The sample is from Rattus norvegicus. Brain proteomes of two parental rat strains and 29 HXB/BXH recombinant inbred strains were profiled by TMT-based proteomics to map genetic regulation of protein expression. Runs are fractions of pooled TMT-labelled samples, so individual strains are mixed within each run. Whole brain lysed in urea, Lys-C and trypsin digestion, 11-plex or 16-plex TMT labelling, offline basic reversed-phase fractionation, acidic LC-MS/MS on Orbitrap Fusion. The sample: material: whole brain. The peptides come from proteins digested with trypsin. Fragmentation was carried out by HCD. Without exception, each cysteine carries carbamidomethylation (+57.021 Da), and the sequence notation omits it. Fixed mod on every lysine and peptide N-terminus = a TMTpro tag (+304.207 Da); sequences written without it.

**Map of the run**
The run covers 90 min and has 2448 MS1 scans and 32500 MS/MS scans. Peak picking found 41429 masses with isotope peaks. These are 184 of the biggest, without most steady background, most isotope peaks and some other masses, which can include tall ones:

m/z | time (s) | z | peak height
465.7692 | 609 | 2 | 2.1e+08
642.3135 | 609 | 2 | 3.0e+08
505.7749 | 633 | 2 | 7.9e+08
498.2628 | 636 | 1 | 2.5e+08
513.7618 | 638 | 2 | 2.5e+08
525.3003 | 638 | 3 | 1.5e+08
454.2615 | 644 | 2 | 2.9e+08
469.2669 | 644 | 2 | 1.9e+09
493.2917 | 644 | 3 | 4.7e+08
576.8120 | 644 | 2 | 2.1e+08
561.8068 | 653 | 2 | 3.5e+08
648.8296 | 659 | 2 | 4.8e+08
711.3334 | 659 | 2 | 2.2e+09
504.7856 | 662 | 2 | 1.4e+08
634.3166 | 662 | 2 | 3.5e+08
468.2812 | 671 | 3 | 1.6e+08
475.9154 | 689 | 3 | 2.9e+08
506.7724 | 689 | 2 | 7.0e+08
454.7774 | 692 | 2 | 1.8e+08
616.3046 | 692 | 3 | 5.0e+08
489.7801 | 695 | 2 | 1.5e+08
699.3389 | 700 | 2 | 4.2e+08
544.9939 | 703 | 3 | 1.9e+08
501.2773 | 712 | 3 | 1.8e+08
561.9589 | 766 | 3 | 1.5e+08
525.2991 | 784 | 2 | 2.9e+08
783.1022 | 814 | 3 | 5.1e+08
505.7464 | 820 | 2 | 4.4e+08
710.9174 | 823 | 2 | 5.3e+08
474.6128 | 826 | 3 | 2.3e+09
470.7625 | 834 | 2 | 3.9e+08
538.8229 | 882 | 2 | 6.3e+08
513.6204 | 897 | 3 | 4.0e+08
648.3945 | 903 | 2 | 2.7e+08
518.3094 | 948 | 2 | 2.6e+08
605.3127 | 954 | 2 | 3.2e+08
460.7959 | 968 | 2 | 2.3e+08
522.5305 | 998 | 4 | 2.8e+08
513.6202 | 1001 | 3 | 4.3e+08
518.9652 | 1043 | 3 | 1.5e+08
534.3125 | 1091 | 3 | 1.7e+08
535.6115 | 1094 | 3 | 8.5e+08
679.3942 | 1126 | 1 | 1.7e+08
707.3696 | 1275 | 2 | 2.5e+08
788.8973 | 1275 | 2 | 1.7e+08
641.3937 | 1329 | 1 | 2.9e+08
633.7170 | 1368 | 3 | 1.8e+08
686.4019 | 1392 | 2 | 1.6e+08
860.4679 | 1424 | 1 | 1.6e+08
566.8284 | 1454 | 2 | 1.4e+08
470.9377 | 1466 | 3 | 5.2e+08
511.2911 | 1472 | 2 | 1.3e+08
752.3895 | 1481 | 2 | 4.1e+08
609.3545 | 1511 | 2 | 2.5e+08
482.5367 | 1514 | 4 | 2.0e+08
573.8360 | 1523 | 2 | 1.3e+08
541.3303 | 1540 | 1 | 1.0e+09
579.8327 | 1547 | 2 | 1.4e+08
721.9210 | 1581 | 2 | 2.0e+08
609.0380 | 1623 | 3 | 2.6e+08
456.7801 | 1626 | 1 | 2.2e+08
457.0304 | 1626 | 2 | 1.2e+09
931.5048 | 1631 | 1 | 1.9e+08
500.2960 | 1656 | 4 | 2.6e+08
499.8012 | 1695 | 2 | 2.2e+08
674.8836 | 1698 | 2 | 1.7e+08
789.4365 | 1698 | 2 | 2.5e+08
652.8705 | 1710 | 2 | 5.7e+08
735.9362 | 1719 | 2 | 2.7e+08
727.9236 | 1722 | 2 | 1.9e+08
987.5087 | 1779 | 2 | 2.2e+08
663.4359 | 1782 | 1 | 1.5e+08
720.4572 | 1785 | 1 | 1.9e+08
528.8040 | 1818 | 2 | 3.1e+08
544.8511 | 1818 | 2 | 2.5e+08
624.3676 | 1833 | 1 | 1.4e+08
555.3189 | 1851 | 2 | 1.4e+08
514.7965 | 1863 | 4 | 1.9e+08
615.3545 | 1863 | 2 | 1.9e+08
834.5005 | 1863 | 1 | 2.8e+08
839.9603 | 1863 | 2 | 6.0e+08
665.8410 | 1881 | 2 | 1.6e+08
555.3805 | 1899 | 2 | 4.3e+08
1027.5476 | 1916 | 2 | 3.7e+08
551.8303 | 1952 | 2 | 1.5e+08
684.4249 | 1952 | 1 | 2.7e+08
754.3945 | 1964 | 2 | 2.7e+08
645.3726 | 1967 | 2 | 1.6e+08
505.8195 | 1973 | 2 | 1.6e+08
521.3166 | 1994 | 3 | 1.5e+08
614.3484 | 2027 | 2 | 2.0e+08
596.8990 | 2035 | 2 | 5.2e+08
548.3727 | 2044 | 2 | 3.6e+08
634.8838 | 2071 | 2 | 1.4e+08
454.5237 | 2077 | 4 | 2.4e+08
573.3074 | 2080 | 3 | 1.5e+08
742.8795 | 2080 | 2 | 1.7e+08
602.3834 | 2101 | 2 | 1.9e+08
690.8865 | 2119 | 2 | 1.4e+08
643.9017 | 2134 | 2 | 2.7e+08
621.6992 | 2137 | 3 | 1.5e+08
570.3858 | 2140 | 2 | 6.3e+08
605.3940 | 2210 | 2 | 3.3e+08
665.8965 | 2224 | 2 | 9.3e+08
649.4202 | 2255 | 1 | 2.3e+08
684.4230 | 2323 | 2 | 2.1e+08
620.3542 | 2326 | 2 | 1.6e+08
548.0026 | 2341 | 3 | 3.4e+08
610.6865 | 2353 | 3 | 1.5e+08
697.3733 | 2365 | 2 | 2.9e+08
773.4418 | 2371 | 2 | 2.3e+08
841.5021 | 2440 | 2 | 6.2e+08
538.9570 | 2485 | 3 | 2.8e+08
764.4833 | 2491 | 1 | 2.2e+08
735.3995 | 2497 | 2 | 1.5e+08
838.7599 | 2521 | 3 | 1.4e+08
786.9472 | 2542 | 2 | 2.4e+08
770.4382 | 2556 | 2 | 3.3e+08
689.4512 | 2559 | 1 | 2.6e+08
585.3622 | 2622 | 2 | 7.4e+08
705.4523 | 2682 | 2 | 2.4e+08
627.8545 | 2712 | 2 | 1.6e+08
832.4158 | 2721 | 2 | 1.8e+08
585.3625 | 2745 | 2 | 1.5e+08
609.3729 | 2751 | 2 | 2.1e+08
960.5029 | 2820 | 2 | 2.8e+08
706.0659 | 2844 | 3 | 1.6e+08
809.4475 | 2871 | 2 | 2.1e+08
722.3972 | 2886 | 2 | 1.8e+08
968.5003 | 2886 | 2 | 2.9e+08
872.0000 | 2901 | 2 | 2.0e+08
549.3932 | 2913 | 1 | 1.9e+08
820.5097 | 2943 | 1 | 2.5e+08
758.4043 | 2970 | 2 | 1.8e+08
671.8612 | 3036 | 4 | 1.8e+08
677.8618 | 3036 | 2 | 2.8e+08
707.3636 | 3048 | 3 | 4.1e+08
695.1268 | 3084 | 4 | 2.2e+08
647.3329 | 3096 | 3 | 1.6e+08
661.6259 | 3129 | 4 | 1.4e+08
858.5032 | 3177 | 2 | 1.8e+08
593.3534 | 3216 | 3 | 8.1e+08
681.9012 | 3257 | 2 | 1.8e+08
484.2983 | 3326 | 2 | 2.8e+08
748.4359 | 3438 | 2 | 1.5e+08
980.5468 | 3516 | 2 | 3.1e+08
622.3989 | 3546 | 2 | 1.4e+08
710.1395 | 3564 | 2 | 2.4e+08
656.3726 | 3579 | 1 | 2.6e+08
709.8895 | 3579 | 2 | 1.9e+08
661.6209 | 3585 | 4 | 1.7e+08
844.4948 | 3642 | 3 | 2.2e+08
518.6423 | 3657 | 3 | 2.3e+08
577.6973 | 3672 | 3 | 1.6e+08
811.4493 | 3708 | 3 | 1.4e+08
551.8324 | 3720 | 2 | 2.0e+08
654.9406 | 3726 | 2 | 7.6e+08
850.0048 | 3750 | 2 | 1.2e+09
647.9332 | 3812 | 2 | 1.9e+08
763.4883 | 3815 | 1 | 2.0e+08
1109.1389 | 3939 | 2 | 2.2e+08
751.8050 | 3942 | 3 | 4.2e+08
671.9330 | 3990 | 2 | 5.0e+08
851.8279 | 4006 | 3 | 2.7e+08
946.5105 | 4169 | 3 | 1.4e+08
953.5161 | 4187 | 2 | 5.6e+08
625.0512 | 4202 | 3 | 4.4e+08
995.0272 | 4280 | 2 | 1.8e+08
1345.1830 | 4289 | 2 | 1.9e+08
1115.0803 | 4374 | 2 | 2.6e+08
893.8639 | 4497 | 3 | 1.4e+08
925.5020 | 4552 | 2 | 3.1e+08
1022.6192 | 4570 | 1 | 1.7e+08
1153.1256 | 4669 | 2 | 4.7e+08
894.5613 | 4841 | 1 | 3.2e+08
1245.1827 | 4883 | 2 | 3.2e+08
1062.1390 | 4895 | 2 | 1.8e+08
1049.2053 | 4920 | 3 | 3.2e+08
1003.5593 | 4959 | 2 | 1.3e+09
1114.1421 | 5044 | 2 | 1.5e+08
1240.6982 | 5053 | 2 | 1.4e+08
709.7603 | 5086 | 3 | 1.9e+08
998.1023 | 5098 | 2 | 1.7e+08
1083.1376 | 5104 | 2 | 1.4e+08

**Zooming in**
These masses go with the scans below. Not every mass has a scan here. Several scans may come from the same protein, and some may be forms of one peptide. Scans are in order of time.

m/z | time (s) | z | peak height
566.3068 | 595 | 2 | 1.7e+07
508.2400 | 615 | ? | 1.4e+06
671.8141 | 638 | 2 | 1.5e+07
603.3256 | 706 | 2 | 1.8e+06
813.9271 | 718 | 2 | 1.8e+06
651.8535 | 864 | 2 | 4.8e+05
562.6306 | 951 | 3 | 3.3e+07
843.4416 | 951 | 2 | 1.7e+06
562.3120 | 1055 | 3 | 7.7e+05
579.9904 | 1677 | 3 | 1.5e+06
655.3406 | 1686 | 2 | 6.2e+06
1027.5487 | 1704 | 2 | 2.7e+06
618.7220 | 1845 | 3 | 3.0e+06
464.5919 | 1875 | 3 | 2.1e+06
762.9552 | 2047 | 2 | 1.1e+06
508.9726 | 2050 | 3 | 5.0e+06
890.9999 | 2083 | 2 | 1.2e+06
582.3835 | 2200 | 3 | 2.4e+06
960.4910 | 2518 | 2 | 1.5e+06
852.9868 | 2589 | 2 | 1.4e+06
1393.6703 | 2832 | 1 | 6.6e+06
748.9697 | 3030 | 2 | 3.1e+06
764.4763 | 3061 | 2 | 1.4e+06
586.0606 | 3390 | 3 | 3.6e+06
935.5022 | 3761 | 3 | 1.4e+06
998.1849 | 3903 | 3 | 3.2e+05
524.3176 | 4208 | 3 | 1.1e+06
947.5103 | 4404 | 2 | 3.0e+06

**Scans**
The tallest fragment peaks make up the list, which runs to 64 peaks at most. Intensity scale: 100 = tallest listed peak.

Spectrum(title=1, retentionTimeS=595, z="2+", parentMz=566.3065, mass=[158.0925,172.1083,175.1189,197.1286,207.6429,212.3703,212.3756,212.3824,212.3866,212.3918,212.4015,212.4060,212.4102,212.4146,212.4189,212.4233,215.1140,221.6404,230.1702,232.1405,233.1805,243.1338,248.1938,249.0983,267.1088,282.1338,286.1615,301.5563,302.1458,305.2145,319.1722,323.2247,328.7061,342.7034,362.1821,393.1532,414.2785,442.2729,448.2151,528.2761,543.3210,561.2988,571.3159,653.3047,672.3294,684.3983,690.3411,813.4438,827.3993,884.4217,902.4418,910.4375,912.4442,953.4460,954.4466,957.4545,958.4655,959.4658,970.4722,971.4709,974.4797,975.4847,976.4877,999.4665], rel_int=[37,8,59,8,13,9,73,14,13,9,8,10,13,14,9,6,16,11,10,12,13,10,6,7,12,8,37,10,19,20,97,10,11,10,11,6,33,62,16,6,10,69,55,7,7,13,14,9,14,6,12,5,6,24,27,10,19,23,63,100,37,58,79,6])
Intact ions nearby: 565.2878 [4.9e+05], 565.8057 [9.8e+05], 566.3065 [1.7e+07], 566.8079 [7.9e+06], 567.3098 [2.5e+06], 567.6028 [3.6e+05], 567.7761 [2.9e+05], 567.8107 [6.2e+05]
Candidate peptides:
* HEIESGR (99%)
From: GTP-binding protein 1 (Gtpbp1, D2XV59)
Peak assignments: {"175.12": "y1+", "232.14": "y2+", "319.17": "y3+", "448.22": "y4+", "561.30": "y5+", "690.34": "y6+", "442.27": "b1+", "571.32": "b2+", "684.40": "b3+", "813.44": "b4+", "158.09": "y1-NH3+", "215.11": "y2-NH3+", "302.15": "y3-NH3+", "672.33": "y6-H2O+", "414.28": "a1+", "543.32": "a2+", "305.21": "tag ion"}

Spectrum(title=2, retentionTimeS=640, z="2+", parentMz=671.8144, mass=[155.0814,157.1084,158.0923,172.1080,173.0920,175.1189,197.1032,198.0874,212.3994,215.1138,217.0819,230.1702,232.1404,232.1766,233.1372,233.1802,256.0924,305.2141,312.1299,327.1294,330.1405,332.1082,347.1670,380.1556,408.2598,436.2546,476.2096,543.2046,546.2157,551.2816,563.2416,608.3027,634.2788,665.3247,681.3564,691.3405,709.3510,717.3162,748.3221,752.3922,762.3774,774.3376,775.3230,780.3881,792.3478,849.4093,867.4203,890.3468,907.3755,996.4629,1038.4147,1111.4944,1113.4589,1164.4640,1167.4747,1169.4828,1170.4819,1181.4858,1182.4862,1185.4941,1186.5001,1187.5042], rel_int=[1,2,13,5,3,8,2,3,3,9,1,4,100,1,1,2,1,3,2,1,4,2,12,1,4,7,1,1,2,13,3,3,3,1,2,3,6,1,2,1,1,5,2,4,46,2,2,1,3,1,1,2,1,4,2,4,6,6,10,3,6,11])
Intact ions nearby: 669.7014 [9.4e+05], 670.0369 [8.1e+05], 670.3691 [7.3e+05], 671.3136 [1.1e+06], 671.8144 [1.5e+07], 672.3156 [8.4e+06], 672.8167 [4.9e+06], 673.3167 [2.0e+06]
Candidate peptides:
* MDGTASEDGR (99%)
From: Cytoplasmic linker associated protein 2 (Clasp2, A0A8L2UIH1)
Peak assignments: {"175.12": "y1+", "232.14": "y2+", "347.17": "y3+", "476.21": "y4+", "563.24": "y5+", "634.28": "y6+", "792.35": "y8+", "907.38": "y9+", "436.25": "b1+", "551.28": "b2+", "608.30": "b3+", "709.35": "b4+", "780.39": "b5+", "867.42": "b6+", "996.46": "b7+", "1111.49": "b8+", "157.11": "y1-H2O+", "158.09": "y1-NH3+", "215.11": "y2-NH3+", "330.14": "y3-NH3+", "546.22": "y5-NH3+", "717.32": "y7-H2O+", "774.34": "y8-H2O+", "775.32": "y8-NH3+", "890.35": "y9-NH3+", "691.34": "b4-H2O+", "762.38": "b5-H2O+", "849.41": "b6-H2O+", "408.26": "a1+", "681.36": "a4+", "752.39": "a5+", "155.08": "int. TA-H2O", "173.09": "int. TA", "217.08": "int. SE", "332.11": "int. SED", "305.21": "tag ion"}

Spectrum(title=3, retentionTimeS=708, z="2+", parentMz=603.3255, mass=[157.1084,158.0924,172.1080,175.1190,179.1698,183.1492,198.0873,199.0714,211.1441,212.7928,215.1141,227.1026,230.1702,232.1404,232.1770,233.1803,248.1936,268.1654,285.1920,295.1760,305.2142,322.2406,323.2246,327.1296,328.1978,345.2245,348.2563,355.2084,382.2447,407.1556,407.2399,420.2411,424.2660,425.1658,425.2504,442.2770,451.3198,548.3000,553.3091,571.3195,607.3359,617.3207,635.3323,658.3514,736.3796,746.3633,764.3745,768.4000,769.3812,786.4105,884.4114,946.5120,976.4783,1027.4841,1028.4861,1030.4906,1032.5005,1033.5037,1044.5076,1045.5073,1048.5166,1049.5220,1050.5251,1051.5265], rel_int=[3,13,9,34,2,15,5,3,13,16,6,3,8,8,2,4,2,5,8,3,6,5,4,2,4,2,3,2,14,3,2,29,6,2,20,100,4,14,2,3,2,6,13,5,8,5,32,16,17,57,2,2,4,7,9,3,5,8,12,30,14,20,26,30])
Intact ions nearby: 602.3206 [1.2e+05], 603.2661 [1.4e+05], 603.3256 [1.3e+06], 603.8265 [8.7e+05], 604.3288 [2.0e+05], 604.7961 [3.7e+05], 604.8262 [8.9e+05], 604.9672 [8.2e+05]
Candidate peptides:
* DQSEPLGR (99%)
From: 2',5'-phosphodiesterase 12 (Pde12, Q6AXQ5)
Peak assignments: {"175.12": "y1+", "232.14": "y2+", "345.22": "y3+", "442.28": "y4+", "571.32": "y5+", "658.35": "y6+", "786.41": "y7+", "420.24": "b1+", "548.30": "b2+", "635.33": "b3+", "764.37": "b4+", "157.11": "y1-H2O+", "158.09": "y1-NH3+", "215.11": "y2-NH3+", "328.20": "y3-NH3+", "424.27": "y4-H2O+", "425.25": "y4-NH3+", "553.31": "y5-H2O+", "768.40": "y7-H2O+", "769.38": "y7-NH3+", "617.32": "b3-H2O+", "746.36": "b4-H2O+", "607.34": "a3+", "736.38": "a4+", "183.15": "int. PL-CO", "211.14": "int. PL", "227.10": "int. EP", "268.17": "int. PLG", "305.21": "tag ion"}

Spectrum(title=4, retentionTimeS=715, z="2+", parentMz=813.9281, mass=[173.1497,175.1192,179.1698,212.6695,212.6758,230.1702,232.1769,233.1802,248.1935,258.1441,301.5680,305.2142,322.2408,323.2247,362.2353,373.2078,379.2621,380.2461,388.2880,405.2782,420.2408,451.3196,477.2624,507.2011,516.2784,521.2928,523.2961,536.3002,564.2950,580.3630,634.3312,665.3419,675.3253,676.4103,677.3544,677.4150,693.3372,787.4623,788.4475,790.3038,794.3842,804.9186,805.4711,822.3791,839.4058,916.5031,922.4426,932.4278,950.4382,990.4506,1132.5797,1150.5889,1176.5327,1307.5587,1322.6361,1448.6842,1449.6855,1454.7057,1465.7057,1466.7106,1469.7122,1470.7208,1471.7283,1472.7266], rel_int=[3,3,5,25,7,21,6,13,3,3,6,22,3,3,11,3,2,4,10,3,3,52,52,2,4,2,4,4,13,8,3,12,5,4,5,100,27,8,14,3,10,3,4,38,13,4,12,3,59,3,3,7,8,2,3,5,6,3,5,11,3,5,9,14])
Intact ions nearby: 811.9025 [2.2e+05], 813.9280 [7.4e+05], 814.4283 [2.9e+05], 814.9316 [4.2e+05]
Candidate peptides:
* GDSEEQPEK (99%)
From: AT-rich interaction domain 1B (Arid1b, A0ABK0M6J6)
Peak assignments: {"451.32": "y1+", "580.36": "y2+", "677.42": "y3+", "805.47": "y4+", "1150.59": "y7+", "362.24": "b1+", "477.26": "b2+", "564.30": "b3+", "693.34": "b4+", "822.38": "b5+", "950.44": "b6+", "1176.53": "b8+", "787.46": "y4-H2O+", "788.45": "y4-NH3+", "916.50": "y5-H2O+", "1132.58": "y7-H2O+", "675.33": "b4-H2O+", "932.43": "b6-H2O+", "536.30": "a3+", "665.34": "a4+", "794.38": "a5+", "922.44": "a6+", "804.92": "prec-H2O++", "305.21": "tag ion"}

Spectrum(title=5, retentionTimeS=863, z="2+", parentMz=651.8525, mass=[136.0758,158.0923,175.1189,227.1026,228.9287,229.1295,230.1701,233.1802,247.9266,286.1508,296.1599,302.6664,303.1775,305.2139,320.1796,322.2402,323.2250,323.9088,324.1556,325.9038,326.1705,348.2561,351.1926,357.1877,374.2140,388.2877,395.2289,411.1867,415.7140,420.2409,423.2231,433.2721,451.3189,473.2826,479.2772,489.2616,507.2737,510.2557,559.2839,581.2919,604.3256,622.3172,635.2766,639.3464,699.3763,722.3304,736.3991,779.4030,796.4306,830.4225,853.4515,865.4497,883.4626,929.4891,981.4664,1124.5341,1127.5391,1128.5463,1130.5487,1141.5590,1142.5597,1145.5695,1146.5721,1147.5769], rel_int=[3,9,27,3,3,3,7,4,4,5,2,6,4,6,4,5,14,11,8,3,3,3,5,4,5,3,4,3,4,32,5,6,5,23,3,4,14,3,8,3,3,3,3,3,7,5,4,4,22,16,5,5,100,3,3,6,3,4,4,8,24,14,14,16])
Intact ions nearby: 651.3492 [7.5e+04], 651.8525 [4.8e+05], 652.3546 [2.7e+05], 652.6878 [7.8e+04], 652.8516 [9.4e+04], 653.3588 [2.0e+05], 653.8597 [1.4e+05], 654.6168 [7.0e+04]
Candidate peptides:
* DSPPEVAGAR (99%)
From: Probable arginine--tRNA ligase, mitochondrial (Rars2, B0BNA3)
Peak assignments: {"175.12": "y1+", "303.18": "y3+", "374.21": "y4+", "473.28": "y5+", "699.38": "y7+", "796.43": "y8+", "883.46": "y9+", "420.24": "b1+", "507.27": "b2+", "604.33": "b3+", "830.42": "b5+", "929.49": "b6+", "158.09": "y1-NH3+", "229.13": "y2-NH3+", "286.15": "y3-NH3+", "357.19": "y4-NH3+", "779.40": "y8-NH3+", "865.45": "y9-H2O+", "489.26": "b2-H2O+", "479.28": "a2+", "227.10": "int. PE", "324.16": "int. PPE", "326.17": "int. PEV", "411.19": "int. SPPE", "423.22": "int. PPEV", "305.21": "tag ion"}

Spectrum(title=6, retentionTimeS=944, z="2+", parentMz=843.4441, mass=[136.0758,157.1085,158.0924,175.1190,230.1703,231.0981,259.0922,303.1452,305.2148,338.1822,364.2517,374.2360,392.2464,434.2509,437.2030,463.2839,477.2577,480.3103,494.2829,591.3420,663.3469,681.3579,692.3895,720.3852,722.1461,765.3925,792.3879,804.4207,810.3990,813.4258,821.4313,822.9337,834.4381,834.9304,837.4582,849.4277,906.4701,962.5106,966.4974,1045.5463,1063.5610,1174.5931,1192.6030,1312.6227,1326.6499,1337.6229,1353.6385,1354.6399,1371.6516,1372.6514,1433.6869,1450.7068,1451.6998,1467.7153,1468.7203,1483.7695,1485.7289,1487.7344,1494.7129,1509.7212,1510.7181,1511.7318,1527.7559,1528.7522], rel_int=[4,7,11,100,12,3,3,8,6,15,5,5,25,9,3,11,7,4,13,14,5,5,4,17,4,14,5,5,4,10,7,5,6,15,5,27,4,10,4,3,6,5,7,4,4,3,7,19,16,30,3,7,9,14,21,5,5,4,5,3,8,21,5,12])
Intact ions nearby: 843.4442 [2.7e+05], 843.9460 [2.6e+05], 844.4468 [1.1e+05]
Candidate peptides:
* SAQEEITEYRR (99%)
From: Neurofilament heavy polypeptide (Nefh, P16884)
Peak assignments: {"175.12": "y1+", "494.28": "y3+", "837.46": "y6+", "966.50": "y7+", "392.25": "b1+", "463.28": "b2+", "591.34": "b3+", "720.39": "b4+", "849.43": "b5+", "962.51": "b6+", "1063.56": "b7+", "1192.60": "b8+", "157.11": "y1-H2O+", "158.09": "y1-NH3+", "477.26": "y3-NH3+", "1045.55": "b7-H2O+", "1174.59": "b8-H2O+", "364.25": "a1+", "692.39": "a4+", "821.43": "a5+", "834.44": "prec-H2O++", "834.93": "prec-NH3++", "231.10": "int. TE", "259.09": "int. EE", "136.08": "imm Y", "305.21": "tag ion"}

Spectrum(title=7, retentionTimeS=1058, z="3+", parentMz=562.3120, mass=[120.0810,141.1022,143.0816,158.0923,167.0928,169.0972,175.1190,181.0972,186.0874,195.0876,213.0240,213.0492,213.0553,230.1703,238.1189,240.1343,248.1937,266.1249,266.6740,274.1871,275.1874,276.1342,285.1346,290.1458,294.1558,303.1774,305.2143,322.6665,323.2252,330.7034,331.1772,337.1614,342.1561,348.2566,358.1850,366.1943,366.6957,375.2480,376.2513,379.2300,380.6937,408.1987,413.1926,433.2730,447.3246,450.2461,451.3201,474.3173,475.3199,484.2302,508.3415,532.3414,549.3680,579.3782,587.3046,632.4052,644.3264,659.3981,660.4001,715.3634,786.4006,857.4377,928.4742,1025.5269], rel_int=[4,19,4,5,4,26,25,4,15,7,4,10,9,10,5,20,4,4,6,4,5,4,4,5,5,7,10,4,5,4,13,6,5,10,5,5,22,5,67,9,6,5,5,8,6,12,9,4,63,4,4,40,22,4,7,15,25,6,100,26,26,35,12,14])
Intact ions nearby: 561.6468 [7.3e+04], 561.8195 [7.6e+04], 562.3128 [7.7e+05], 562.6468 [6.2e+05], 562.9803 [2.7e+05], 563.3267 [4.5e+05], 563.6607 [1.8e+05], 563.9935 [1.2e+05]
Candidate peptides:
* AVGQPAAAAGHFQR (99%)
From: 40-kDa huntingtin-associated protein (F8a1, M0RDU0)
Peak assignments: {"175.12": "y1+", "303.18": "y2+", "450.25": "y3+", "587.30": "y4+", "294.16": "y4++", "644.33": "y5+", "322.67": "y5++", "715.36": "y6+", "358.19": "y6++", "786.40": "y7+", "857.44": "y8+", "928.47": "y9+", "1025.53": "y10+", "376.25": "b1+", "475.32": "b2+", "532.34": "b3+", "660.40": "b4+", "158.09": "y1-NH3+", "348.26": "a1+", "447.32": "a2+", "632.41": "a4+", "141.10": "int. PA-CO", "143.08": "int. AA", "167.09": "int. GH-CO", "169.10": "int. PA", "186.09": "int. GQ", "195.09": "int. GH", "240.13": "int. PAA", "266.12": "int. AGH", "276.13": "int. FQ", "285.13": "int. HF", "337.16": "int. AAGH", "342.16": "int. GHF", "413.19": "int. HFQ", "120.08": "imm F", "305.21": "tag ion"}

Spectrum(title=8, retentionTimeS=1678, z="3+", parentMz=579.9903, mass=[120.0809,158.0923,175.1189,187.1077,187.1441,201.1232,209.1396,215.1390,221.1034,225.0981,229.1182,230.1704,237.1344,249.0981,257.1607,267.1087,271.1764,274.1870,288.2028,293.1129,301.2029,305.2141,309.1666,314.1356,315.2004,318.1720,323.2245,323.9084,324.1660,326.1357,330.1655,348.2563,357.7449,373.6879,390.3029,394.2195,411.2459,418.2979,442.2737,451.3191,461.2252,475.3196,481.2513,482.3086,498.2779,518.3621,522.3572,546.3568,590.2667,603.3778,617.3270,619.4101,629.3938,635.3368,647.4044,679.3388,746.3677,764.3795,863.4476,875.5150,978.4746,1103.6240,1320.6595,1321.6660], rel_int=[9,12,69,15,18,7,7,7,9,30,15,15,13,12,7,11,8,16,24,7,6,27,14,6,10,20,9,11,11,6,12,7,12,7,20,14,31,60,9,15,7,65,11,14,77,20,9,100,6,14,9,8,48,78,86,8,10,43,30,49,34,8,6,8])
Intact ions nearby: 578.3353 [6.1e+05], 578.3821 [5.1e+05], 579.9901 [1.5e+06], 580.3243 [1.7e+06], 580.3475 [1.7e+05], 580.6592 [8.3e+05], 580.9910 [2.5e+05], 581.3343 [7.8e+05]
Candidate peptides:
* LGATIDVEHSHVR (99%)
From: Ras-related GTP-binding protein A (Rraga, Q63486)
Peak assignments: {"175.12": "y1+", "274.19": "y2+", "411.25": "y3+", "498.28": "y4+", "635.34": "y5+", "318.17": "y5++", "764.38": "y6+", "863.45": "y7+", "978.47": "y8+", "1320.66": "y12+", "418.30": "b1+", "475.32": "b2+", "546.36": "b3+", "647.40": "b4+", "875.52": "b6+", "1103.62": "b8+", "158.09": "y1-NH3+", "257.16": "y2-NH3+", "394.22": "y3-NH3+", "481.25": "y4-NH3+", "617.33": "y5-H2O+", "309.17": "y5-H2O++", "746.37": "y6-H2O+", "373.69": "y6-H2O++", "629.39": "b4-H2O+", "390.30": "a1+", "518.36": "a3+", "619.41": "a4+", "187.14": "int. TI-CO", "201.12": "int. ID-CO", "209.14": "int. HV-CO", "215.14": "int. TI", "225.10": "int. HS", "229.12": "int. ID", "237.13": "int. HV", "249.10": "int. EH-H2O", "267.11": "int. EH", "324.17": "int. SHV", "330.17": "int. TID", "461.23": "int. HSHV", "305.21": "tag ion", "1321.67": "y12+ isotope"}

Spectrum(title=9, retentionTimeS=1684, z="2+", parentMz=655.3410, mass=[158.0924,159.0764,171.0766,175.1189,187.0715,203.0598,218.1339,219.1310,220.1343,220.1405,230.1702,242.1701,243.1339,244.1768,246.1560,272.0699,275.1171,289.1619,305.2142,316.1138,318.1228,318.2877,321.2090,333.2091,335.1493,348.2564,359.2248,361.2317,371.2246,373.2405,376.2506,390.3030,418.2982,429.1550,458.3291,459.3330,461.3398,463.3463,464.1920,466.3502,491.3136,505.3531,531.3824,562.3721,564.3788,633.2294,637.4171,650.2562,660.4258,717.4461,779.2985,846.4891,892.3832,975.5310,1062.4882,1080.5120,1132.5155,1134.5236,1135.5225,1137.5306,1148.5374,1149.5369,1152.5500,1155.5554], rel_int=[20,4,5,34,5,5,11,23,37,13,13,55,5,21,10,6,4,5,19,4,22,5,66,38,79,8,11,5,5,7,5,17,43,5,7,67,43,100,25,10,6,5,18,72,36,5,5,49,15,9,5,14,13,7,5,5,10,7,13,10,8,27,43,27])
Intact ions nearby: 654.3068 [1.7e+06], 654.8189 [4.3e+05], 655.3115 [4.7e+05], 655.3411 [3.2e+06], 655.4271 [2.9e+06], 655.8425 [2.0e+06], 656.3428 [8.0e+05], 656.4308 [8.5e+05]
Candidate peptides:
* LLEGEECR (99%)
From: Neurofilament heavy polypeptide (Nefh, P16884) (or a close relative)
Peak assignments: {"175.12": "y1+", "335.15": "y2+", "464.19": "y3+", "650.26": "y5+", "779.30": "y6+", "892.38": "y7+", "418.30": "b1+", "531.38": "b2+", "660.43": "b3+", "717.45": "b4+", "846.49": "b5+", "975.53": "b6+", "158.09": "y1-NH3+", "318.12": "y2-NH3+", "633.23": "y5-NH3+", "390.30": "a1+", "316.11": "int. EGE", "305.21": "tag ion"}

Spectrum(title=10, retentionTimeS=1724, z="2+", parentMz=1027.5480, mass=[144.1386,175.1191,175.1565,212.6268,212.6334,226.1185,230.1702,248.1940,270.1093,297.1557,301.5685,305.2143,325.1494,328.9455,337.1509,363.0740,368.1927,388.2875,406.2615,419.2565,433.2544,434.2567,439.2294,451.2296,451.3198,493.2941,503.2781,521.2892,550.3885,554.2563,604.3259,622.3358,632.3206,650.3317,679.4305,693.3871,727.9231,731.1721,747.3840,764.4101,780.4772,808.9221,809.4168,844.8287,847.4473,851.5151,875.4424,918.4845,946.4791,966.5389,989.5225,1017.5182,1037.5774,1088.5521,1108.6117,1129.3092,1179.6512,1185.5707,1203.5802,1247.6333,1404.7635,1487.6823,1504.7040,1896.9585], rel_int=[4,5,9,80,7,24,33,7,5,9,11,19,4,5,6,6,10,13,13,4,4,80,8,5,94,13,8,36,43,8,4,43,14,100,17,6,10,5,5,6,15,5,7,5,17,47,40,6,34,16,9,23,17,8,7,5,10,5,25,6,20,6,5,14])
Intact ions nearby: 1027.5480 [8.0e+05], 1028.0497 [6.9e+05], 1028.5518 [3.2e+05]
Candidate peptides:
* ESEPQAAADATEVK (99%)
From: Brain acid soluble protein 1 (Basp1, Q05175)
Peak assignments: {"451.32": "y1+", "550.39": "y2+", "679.43": "y3+", "780.48": "y4+", "851.52": "y5+", "966.54": "y6+", "1037.58": "y7+", "1108.61": "y8+", "1179.65": "y9+", "1404.76": "y11+", "434.26": "b1+", "521.29": "b2+", "650.33": "b3+", "747.38": "b4+", "875.44": "b5+", "946.48": "b6+", "1017.52": "b7+", "1088.55": "b8+", "1203.58": "b9+", "1504.70": "b12+", "503.28": "b2-H2O+", "632.32": "b3-H2O+", "1185.57": "b9-H2O+", "1487.68": "b12-NH3+", "406.26": "a1+", "493.29": "a2+", "622.34": "a3+", "847.45": "a5+", "918.48": "a6+", "989.52": "a7+", "226.12": "int. PQ", "297.16": "int. PQA", "368.19": "int. PQAA", "439.23": "int. PQAAA", "554.26": "int. PQAAAD", "305.21": "tag ion"}

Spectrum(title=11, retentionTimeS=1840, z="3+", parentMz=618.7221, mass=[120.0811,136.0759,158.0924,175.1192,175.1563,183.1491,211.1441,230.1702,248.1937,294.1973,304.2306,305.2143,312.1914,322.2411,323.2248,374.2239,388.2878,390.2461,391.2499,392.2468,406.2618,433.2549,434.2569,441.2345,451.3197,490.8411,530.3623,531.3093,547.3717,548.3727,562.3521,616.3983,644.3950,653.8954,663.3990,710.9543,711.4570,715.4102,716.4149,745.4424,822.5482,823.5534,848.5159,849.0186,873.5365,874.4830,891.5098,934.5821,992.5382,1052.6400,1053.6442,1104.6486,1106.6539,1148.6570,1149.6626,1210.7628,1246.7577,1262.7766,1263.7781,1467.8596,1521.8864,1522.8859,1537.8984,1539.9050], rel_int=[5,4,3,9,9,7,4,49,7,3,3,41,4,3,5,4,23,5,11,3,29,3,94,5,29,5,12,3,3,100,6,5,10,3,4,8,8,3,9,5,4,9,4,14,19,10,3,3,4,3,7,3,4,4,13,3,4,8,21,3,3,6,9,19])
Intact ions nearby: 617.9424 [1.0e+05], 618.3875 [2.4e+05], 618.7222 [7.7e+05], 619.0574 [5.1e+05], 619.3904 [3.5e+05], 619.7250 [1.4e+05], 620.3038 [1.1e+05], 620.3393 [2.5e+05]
Candidate peptides:
* EPLTEKPK (99%)
From: Neurofilament heavy polypeptide (Nefh, P16884)
Peak assignments: {"451.32": "y1+", "548.37": "y2+", "490.84": "y3++", "1210.76": "y5+", "710.95": "y7++", "434.26": "b1+", "531.31": "b2+", "644.40": "b3+", "745.44": "b4+", "874.48": "b5+", "653.90": "b6++", "530.36": "y2-H2O+", "406.26": "a1+", "616.40": "a3+", "183.15": "int. PL-CO", "211.14": "int. PL", "312.19": "int. PLT", "441.23": "int. PLTE", "562.35": "int. EK", "663.40": "int. TEK", "873.54": "int. PLTEK", "305.21": "tag ion", "711.46": "y7++ isotope"}

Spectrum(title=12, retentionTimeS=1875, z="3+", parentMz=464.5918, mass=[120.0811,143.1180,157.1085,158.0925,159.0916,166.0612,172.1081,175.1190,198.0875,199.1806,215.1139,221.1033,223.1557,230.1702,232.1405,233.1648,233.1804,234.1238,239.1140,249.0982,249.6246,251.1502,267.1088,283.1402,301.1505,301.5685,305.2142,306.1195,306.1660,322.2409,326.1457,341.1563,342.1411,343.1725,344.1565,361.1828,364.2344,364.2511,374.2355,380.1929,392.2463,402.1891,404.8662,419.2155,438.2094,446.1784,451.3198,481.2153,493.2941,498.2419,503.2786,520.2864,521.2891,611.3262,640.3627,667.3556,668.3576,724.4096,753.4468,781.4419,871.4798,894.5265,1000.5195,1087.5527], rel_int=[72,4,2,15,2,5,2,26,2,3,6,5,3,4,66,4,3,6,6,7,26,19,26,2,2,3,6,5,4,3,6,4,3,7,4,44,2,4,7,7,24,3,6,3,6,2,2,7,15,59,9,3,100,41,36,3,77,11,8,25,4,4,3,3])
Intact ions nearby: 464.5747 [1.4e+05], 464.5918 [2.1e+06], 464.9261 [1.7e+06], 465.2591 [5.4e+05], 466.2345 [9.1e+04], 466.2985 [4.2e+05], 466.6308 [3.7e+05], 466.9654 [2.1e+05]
Candidate peptides:
* SEFLLHEGR (99%)
From: AT-rich interaction domain 1B (Arid1b, A0ABK0M6J6)
Peak assignments: {"175.12": "y1+", "232.14": "y2+", "361.18": "y3+", "498.24": "y4+", "249.62": "y4++", "611.33": "y5+", "306.17": "y5++", "724.41": "y6+", "871.48": "y7+", "1000.52": "y8+", "392.25": "b1+", "521.29": "b2+", "668.36": "b3+", "781.44": "b4+", "894.53": "b5+", "157.11": "y1-H2O+", "158.09": "y1-NH3+", "215.11": "y2-NH3+", "343.17": "y3-H2O+", "344.16": "y3-NH3+", "481.22": "y4-NH3+", "503.28": "b2-H2O+", "364.25": "a1+", "493.29": "a2+", "640.36": "a3+", "753.45": "a4+", "223.16": "int. LH-CO", "239.11": "int. HE-CO", "249.10": "int. HE-H2O", "251.15": "int. LH", "267.11": "int. HE", "364.23": "int. LLH", "380.19": "int. LHE", "120.08": "imm F", "305.21": "tag ion"}

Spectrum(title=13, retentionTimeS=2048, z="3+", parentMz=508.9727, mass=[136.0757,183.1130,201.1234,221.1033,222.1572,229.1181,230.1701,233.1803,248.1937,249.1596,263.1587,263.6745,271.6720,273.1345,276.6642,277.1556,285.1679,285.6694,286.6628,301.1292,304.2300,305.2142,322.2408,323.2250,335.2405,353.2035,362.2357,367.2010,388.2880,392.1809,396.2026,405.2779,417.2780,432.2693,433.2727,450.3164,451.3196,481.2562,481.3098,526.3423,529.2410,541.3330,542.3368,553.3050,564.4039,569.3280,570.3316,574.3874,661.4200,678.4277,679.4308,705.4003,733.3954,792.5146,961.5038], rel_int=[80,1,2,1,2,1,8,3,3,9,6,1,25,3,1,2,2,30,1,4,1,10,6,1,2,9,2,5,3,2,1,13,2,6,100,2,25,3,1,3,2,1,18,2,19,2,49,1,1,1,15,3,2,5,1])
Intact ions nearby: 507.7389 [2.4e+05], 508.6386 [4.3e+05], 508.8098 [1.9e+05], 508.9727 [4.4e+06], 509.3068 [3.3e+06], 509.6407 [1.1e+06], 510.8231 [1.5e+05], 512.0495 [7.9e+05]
Candidate peptides:
* QHYIDLK (99%)
From: Nucleoside diphosphate kinase B (Nme2, P19804)
Peak assignments: {"451.32": "y1+", "564.40": "y2+", "679.43": "y3+", "792.51": "y4+", "433.27": "b1+", "570.33": "b2+", "285.67": "b2++", "733.40": "b3+", "367.20": "b3++", "961.50": "b5+", "481.26": "b5++", "661.42": "y3-H2O+", "553.31": "b2-NH3+", "276.66": "b2-H2O++", "277.16": "b2-NH3++", "405.28": "a1+", "542.34": "a2+", "705.40": "a3+", "201.12": "int. ID-CO", "229.12": "int. ID", "273.13": "int. HY-CO", "301.13": "int. HY", "392.18": "int. YID", "529.24": "int. HYID", "136.08": "imm Y", "305.21": "tag ion"}

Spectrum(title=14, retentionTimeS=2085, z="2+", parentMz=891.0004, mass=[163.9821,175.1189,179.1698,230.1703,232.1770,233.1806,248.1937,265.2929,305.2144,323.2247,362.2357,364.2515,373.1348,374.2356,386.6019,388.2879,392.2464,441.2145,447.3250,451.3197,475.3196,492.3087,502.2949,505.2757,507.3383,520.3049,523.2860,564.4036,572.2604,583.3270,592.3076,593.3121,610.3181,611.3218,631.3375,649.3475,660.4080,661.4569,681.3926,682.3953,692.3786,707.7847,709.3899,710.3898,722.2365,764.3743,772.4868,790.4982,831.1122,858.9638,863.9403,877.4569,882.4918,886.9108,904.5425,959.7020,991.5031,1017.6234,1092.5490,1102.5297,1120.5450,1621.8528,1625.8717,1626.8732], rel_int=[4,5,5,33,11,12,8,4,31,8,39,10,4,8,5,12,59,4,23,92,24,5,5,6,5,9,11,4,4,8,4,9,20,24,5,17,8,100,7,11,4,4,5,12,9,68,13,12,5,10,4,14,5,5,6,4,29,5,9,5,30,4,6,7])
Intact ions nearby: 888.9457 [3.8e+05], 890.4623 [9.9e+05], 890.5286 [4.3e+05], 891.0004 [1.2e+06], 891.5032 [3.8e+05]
Candidate peptides:
* SQEDLNEPIK (99%)
From: Cytoplasmic linker associated protein 1 (Clasp1, F1LNQ9)
Peak assignments: {"451.32": "y1+", "564.40": "y2+", "661.46": "y3+", "790.50": "y4+", "904.54": "y5+", "1017.62": "y6+", "392.25": "b1+", "520.30": "b2+", "649.35": "b3+", "764.37": "b4+", "877.46": "b5+", "991.50": "b6+", "1120.55": "b7+", "772.49": "y4-H2O+", "502.29": "b2-H2O+", "631.34": "b3-H2O+", "1102.53": "b7-H2O+", "364.25": "a1+", "492.31": "a2+", "1092.55": "a7+", "882.49": "prec-NH3++", "373.13": "int. QED", "305.21": "tag ion"}

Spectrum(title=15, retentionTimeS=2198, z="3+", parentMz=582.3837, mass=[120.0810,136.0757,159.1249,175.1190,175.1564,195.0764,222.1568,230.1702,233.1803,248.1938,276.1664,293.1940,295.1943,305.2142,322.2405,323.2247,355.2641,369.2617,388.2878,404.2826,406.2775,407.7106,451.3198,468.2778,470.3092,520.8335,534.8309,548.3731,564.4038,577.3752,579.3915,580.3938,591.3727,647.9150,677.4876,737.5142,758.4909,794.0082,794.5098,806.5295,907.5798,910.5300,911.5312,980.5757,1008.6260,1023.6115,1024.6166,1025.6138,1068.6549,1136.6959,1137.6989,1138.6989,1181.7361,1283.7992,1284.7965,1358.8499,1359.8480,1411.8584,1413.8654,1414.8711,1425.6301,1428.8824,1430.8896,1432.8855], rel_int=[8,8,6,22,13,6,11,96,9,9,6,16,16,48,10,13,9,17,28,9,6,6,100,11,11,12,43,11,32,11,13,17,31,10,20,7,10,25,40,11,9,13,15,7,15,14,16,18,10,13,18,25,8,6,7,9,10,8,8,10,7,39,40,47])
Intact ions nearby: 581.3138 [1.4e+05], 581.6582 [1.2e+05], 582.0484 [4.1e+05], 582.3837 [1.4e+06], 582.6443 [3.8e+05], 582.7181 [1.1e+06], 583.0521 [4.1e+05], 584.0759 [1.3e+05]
Candidate peptides:
* KTTELIK (95%)
* KTTEILK (5%)
The sequence fits with Ile and with Leu.
From: 1-phosphatidylinositol 4,5-bisphosphate phosphodiesterase beta-1 (Plcb1, P10687)
Peak assignments under the best match: {"451.32": "y1+", "564.40": "y2+", "677.49": "y3+", "806.53": "y4+", "907.58": "y5+", "1008.63": "y6+", "737.51": "b1+", "369.26": "b1++", "470.31": "b3++", "1068.65": "b4+", "534.83": "b4++", "1181.74": "b5+", "591.37": "b5++", "647.92": "b6++", "305.21": "tag ion"}

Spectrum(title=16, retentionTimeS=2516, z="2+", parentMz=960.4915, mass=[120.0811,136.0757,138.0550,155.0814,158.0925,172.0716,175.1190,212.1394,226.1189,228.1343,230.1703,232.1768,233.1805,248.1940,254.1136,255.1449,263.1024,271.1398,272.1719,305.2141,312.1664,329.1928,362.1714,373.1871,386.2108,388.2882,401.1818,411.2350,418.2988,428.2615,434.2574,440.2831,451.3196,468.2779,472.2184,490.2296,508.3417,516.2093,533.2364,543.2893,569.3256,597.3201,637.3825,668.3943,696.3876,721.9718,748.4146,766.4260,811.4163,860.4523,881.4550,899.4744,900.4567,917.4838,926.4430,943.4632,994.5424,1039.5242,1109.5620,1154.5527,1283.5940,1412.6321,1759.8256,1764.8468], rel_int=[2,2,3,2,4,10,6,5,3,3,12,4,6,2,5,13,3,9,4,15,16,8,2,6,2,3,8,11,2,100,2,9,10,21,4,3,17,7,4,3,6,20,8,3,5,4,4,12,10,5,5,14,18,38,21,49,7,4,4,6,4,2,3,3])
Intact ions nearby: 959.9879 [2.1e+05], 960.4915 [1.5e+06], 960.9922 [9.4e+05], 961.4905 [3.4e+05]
Candidate peptides:
* YEVDDIDEEGK (99%)
From: SAGA-associated factor 29 (Sgf29, P0C606)
Peak assignments: {"451.32": "y1+", "508.34": "y2+", "637.38": "y3+", "766.43": "y4+", "881.46": "y5+", "994.54": "y6+", "1109.56": "y7+", "468.28": "b1+", "597.32": "b2+", "696.39": "b3+", "811.42": "b4+", "926.44": "b5+", "1039.52": "b6+", "1154.55": "b7+", "1283.59": "b8+", "1412.63": "b9+", "748.41": "y4-H2O+", "440.28": "a1+", "569.33": "a2+", "668.39": "a3+", "136.08": "imm Y", "305.21": "tag ion"}

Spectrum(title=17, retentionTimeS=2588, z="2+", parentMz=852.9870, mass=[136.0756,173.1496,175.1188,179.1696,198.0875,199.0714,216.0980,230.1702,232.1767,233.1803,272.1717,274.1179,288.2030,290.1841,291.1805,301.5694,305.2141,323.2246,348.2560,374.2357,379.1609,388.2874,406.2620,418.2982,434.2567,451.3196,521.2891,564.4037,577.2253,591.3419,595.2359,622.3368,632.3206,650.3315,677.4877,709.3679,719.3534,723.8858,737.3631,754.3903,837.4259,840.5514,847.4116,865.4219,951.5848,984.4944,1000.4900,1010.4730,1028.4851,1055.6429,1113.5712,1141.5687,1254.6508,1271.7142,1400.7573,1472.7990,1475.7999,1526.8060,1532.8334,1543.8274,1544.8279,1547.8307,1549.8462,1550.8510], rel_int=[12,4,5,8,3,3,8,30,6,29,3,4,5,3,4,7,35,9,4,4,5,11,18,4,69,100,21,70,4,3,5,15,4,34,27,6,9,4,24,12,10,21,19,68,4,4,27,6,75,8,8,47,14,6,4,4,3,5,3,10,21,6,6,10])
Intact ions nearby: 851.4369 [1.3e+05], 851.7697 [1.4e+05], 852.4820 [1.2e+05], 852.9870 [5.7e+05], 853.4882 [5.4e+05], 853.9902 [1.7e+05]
Candidate peptides:
* ESESQYILK (99%)
From: Protocadherin Fat 2 (Fat2, O88277)
Peak assignments: {"451.32": "y1+", "564.40": "y2+", "677.49": "y3+", "840.55": "y4+", "1055.64": "y6+", "1271.71": "y8+", "434.26": "b1+", "521.29": "b2+", "650.33": "b3+", "737.36": "b4+", "865.42": "b5+", "1028.49": "b6+", "1141.57": "b7+", "1254.65": "b8+", "951.58": "y5-NH3+", "632.32": "b3-H2O+", "719.35": "b4-H2O+", "847.41": "b5-H2O+", "1010.47": "b6-H2O+", "406.26": "a1+", "622.34": "a3+", "709.37": "a4+", "837.43": "a5+", "1000.49": "a6+", "1113.57": "a7+", "198.09": "int. SQ-H2O", "216.10": "int. SQ", "379.16": "int. SQY", "136.08": "imm Y", "305.21": "tag ion"}

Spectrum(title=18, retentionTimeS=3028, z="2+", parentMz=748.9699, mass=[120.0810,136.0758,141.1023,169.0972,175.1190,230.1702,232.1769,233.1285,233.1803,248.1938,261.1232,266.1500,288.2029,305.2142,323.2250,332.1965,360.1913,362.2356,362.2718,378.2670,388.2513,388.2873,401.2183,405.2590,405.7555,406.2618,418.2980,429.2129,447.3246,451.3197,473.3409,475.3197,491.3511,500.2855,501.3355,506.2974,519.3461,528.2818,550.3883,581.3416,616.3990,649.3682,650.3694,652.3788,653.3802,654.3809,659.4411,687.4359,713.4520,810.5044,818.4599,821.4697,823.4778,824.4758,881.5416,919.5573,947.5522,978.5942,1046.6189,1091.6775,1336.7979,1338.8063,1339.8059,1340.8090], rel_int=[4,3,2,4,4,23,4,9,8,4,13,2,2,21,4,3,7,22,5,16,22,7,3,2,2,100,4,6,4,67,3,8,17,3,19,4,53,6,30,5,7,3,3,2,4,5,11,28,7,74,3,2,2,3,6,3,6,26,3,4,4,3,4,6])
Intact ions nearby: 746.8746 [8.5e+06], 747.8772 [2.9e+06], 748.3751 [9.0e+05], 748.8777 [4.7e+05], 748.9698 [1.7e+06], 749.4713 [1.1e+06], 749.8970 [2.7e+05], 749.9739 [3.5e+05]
Candidate peptides:
* TLPAPYVK (99%)
From: Regulating synaptic membrane exocytosis protein 2 (Rims2, Q9JIS1)
Peak assignments: {"451.32": "y1+", "550.39": "y2+", "713.45": "y3+", "810.50": "y4+", "405.76": "y4++", "881.54": "y5+", "978.59": "y6+", "1091.68": "y7+", "406.26": "b1+", "519.35": "b2+", "616.40": "b3+", "687.44": "b4+", "947.55": "b6+", "1046.62": "b7+", "501.34": "b2-H2O+", "378.27": "a1+", "491.35": "a2+", "659.44": "a4+", "919.56": "a6+", "141.10": "int. PA-CO", "169.10": "int. PA", "233.13": "int. PY-CO", "261.12": "int. PY", "266.15": "int. PAP", "360.19": "int. PYV", "429.21": "int. PAPY", "528.28": "int. PAPYV", "136.08": "imm Y", "305.21": "tag ion"}

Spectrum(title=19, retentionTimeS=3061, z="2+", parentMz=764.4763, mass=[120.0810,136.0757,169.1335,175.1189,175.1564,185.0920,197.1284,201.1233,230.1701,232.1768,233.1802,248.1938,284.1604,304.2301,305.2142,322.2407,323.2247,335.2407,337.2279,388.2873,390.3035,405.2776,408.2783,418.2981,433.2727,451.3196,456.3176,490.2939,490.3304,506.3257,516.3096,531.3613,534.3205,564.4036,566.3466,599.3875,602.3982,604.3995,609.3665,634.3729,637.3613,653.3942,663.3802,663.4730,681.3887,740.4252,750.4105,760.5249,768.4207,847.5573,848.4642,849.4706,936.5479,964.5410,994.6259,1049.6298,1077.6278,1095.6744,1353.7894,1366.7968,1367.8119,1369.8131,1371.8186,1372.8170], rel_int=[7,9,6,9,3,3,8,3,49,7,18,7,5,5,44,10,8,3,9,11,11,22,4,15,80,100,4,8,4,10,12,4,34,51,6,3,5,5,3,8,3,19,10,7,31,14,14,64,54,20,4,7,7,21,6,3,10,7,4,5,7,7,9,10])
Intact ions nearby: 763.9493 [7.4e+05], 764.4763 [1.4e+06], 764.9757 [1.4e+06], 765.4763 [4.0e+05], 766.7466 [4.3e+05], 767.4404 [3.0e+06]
Candidate peptides:
* QTFSPVLK (99%)
From: Rho guanine nucleotide exchange factor 11 (Arhgef11, Q9ES67)
Peak assignments: {"451.32": "y1+", "564.40": "y2+", "663.47": "y3+", "760.52": "y4+", "847.56": "y5+", "994.63": "y6+", "1095.67": "y7+", "433.27": "b1+", "534.32": "b2+", "681.39": "b3+", "768.42": "b4+", "964.54": "b6+", "1077.63": "b7+", "516.31": "b2-H2O+", "663.38": "b3-H2O+", "750.41": "b4-H2O+", "405.28": "a1+", "506.33": "a2+", "653.39": "a3+", "740.43": "a4+", "936.55": "a6+", "1049.63": "a7+", "169.13": "int. PV-CO", "185.09": "int. SP", "197.13": "int. PV", "284.16": "int. SPV", "120.08": "imm F", "305.21": "tag ion"}

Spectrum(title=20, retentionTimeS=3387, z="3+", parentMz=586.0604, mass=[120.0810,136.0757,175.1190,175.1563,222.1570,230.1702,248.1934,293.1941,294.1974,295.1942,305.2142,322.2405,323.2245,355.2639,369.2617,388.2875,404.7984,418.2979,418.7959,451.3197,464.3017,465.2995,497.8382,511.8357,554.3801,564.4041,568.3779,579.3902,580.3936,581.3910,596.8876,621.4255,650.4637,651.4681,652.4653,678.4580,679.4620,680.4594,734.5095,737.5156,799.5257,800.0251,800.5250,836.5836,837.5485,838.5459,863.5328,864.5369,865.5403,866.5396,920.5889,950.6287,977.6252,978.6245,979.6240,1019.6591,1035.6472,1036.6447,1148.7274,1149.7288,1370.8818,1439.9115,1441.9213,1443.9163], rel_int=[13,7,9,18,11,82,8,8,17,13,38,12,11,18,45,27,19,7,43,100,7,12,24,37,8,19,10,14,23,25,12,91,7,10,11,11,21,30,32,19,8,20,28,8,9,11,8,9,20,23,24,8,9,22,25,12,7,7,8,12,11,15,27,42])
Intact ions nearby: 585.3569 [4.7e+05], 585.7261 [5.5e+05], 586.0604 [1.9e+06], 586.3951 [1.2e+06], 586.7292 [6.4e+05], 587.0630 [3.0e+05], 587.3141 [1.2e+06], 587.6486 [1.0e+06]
Candidate peptides:
* KVWIGIK (99%)
From: Vesicle-fusing ATPase (Nsf, Q9QUL6)
Peak assignments: {"451.32": "y1+", "564.40": "y2+", "621.43": "y3+", "734.51": "y4+", "920.59": "y5+", "1019.66": "y6+", "737.52": "b1+", "369.26": "b1++", "836.58": "b2+", "418.80": "b2++", "511.84": "b3++", "568.38": "b4++", "596.89": "b5++", "305.21": "tag ion"}

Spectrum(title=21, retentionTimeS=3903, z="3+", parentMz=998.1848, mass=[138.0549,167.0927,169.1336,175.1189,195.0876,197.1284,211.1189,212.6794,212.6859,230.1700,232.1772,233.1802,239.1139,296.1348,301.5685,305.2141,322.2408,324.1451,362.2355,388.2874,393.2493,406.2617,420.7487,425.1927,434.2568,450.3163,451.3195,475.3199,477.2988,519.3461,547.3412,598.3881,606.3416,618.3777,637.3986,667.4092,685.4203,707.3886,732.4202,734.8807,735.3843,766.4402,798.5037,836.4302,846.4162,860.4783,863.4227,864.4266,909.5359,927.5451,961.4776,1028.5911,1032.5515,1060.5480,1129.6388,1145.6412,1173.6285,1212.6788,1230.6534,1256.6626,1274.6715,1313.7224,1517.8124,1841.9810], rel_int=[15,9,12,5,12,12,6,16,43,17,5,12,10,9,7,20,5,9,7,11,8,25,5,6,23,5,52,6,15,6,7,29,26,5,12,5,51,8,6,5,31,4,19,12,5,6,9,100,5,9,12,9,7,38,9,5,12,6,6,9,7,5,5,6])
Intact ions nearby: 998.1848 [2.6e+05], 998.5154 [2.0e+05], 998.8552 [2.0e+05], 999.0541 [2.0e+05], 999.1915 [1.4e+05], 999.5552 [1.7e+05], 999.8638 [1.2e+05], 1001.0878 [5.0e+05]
Candidate peptides:
* TAEEEPVITHGFTM[+15.9949]TTEISFK (99%)
From: 1-phosphatidylinositol 4,5-bisphosphate phosphodiesterase beta-1 (Plcb1, P10687)
Peak assignments: {"451.32": "y1+", "598.39": "y2+", "685.42": "y3+", "798.50": "y4+", "927.55": "y5+", "1028.59": "y6+", "1129.64": "y7+", "406.26": "b1+", "477.30": "b2+", "606.34": "b3+", "735.38": "b4+", "864.43": "b5+", "961.48": "b6+", "1060.55": "b7+", "1173.63": "b8+", "1274.67": "b9+", "734.88": "b11++", "667.41": "y3-H2O+", "909.54": "y5-H2O+", "1212.68": "y8-CH4SO+", "1313.72": "y9-CH4SO+", "1517.81": "y11-CH4SO+", "846.42": "b5-H2O+", "1256.66": "b9-H2O+", "707.39": "a4+", "836.43": "a5+", "1032.55": "a7+", "1145.64": "a8+", "167.09": "int. HG-CO", "169.13": "int. PV-CO", "195.09": "int. HG", "197.13": "int. PV", "211.12": "int. TH-CO", "239.11": "int. TH", "296.13": "int. THG", "305.21": "tag ion"}

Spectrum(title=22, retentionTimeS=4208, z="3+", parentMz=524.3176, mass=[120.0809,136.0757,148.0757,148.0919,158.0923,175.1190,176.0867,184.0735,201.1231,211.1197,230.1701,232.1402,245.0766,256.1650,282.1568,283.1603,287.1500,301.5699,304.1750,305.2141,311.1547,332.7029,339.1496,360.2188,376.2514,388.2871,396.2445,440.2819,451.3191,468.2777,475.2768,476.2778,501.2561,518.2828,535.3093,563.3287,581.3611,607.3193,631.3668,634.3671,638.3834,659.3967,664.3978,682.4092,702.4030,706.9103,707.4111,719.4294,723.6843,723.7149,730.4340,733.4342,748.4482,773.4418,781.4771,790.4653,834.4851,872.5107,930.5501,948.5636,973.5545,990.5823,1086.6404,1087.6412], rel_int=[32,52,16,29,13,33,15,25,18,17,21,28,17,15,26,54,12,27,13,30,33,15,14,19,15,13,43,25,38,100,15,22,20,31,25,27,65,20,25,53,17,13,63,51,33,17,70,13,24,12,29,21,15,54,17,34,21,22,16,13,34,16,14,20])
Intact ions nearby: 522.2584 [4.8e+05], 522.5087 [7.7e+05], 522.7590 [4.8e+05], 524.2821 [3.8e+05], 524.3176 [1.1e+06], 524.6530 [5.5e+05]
Candidate peptides:
* YLTVAAIFRGR (99%)
From: Tubulin beta-2A chain (Tubb2a, P85108) (or a close relative)
Peak assignments: {"175.12": "y1+", "232.14": "y2+", "535.31": "y4+", "719.43": "y6+", "360.22": "y6++", "790.47": "y7+", "990.58": "y9+", "468.28": "b1+", "581.36": "b2+", "682.41": "b3+", "781.48": "b4+", "158.09": "y1-NH3+", "518.28": "y4-NH3+", "631.37": "y5-NH3+", "702.40": "y6-NH3+", "773.44": "y7-NH3+", "872.51": "y8-NH3+", "973.55": "y9-NH3+", "1086.64": "y10-NH3+", "664.40": "b3-H2O+", "440.28": "a1+", "201.12": "int. TV", "256.17": "int. AAI", "304.18": "int. FR", "120.08": "imm F", "136.08": "imm Y", "305.21": "tag ion"}

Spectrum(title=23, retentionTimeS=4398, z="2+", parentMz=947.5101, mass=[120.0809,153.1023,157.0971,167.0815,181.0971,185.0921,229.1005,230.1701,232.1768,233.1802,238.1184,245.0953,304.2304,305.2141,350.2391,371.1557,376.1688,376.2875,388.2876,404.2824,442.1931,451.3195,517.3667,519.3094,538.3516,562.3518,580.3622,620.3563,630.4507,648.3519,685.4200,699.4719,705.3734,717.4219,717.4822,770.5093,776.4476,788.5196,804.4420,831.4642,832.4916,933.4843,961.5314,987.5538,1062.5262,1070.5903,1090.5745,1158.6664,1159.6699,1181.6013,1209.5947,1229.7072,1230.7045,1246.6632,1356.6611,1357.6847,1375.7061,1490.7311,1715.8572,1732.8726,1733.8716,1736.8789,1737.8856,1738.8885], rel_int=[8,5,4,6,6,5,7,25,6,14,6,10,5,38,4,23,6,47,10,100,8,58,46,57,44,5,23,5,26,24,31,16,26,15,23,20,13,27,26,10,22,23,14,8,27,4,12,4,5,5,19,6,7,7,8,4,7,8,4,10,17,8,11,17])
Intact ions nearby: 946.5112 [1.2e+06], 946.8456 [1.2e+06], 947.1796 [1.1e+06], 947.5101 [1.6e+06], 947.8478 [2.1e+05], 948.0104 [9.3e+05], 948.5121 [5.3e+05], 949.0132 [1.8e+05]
Candidate peptides:
* VDEGVEEFFSK (99%)
From: Capping protein regulator and myosin 1 linker 2 (Carmil2, A0A8I6AF10)
Peak assignments: {"451.32": "y1+", "538.35": "y2+", "685.42": "y3+", "832.49": "y4+", "961.53": "y5+", "1090.57": "y6+", "1246.66": "y8+", "1375.71": "y9+", "1490.73": "y10+", "404.28": "b1+", "519.31": "b2+", "648.35": "b3+", "705.37": "b4+", "804.44": "b5+", "933.48": "b6+", "1062.53": "b7+", "1209.59": "b8+", "1356.66": "b9+", "1357.68": "y9-H2O+", "376.29": "a1+", "620.36": "a3+", "776.45": "a5+", "1181.60": "a8+", "157.10": "int. GV", "120.08": "imm F", "305.21": "tag ion"}

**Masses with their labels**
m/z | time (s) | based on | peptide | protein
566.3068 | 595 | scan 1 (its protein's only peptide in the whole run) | HEIESGR | Gtpbp1 (rests on one peptide)
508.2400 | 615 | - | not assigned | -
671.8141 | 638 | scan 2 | MDGTASEDGR | Clasp2
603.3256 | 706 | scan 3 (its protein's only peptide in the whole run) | DQSEPLGR | Pde12 (rests on one peptide)
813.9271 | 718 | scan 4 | GDSEEQPEK | Arid1b
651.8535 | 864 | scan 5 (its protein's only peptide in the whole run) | DSPPEVAGAR | Rars2 (rests on one peptide)
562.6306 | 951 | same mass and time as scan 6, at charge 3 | SAQEEITEYRR | Nefh
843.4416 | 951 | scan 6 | SAQEEITEYRR | Nefh
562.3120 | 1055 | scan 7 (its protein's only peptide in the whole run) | AVGQPAAAAGHFQR | F8a1 (rests on one peptide)
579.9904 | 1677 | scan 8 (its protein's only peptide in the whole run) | LGATIDVEHSHVR | Rraga (rests on one peptide)
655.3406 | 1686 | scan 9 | LLEGEECR | Nefh (or a close relative)
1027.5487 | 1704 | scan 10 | ESEPQAAADATEVK | Basp1
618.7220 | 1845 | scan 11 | EPLTEKPK | Nefh
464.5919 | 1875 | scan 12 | SEFLLHEGR | Arid1b
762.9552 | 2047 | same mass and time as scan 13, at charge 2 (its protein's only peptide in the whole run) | QHYIDLK | Nme2 (rests on one peptide)
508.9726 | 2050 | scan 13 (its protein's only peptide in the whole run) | QHYIDLK | Nme2 (rests on one peptide)
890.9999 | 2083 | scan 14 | SQEDLNEPIK | Clasp1
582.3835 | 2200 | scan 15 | KTTELIK | Plcb1
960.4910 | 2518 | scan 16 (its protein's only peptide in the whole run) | YEVDDIDEEGK | Sgf29 (rests on one peptide)
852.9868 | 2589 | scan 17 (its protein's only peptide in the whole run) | ESESQYILK | Fat2 (rests on one peptide)
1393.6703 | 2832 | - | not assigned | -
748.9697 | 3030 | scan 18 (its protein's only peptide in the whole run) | TLPAPYVK | Rims2 (rests on one peptide)
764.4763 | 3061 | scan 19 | QTFSPVLK | Arhgef11
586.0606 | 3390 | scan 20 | KVWIGIK | Nsf
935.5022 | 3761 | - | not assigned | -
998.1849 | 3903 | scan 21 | TAEEEPVITHGFTM[+15.9949]TTEISFK | Plcb1
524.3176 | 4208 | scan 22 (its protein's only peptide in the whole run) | YLTVAAIFRGR | Tubb2a (or a close relative) (rests on one peptide)
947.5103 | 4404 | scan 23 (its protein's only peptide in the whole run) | VDEGVEEFFSK | Carmil2 (rests on one peptide)

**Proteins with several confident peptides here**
- Scans 4 and 12: 2 peptides of AT-rich interaction domain 1B (Arid1b, A0ABK0M6J6). These scans cover residues 1989-1997 and 2339-2347 of its 2375 residues.
- Scans 6, 9 and 11: 3 peptides of Neurofilament heavy polypeptide (Nefh, P16884). These scans cover residues 309-319, 401-408 and 928-935 of its 1072 residues. 1 of the peptides could also come from a close relative.
- Scans 15 and 21: 2 peptides of 1-phosphatidylinositol 4,5-bisphosphate phosphodiesterase beta-1 (Plcb1, P10687). These scans cover residues 369-389 and 940-946 of its 1216 residues.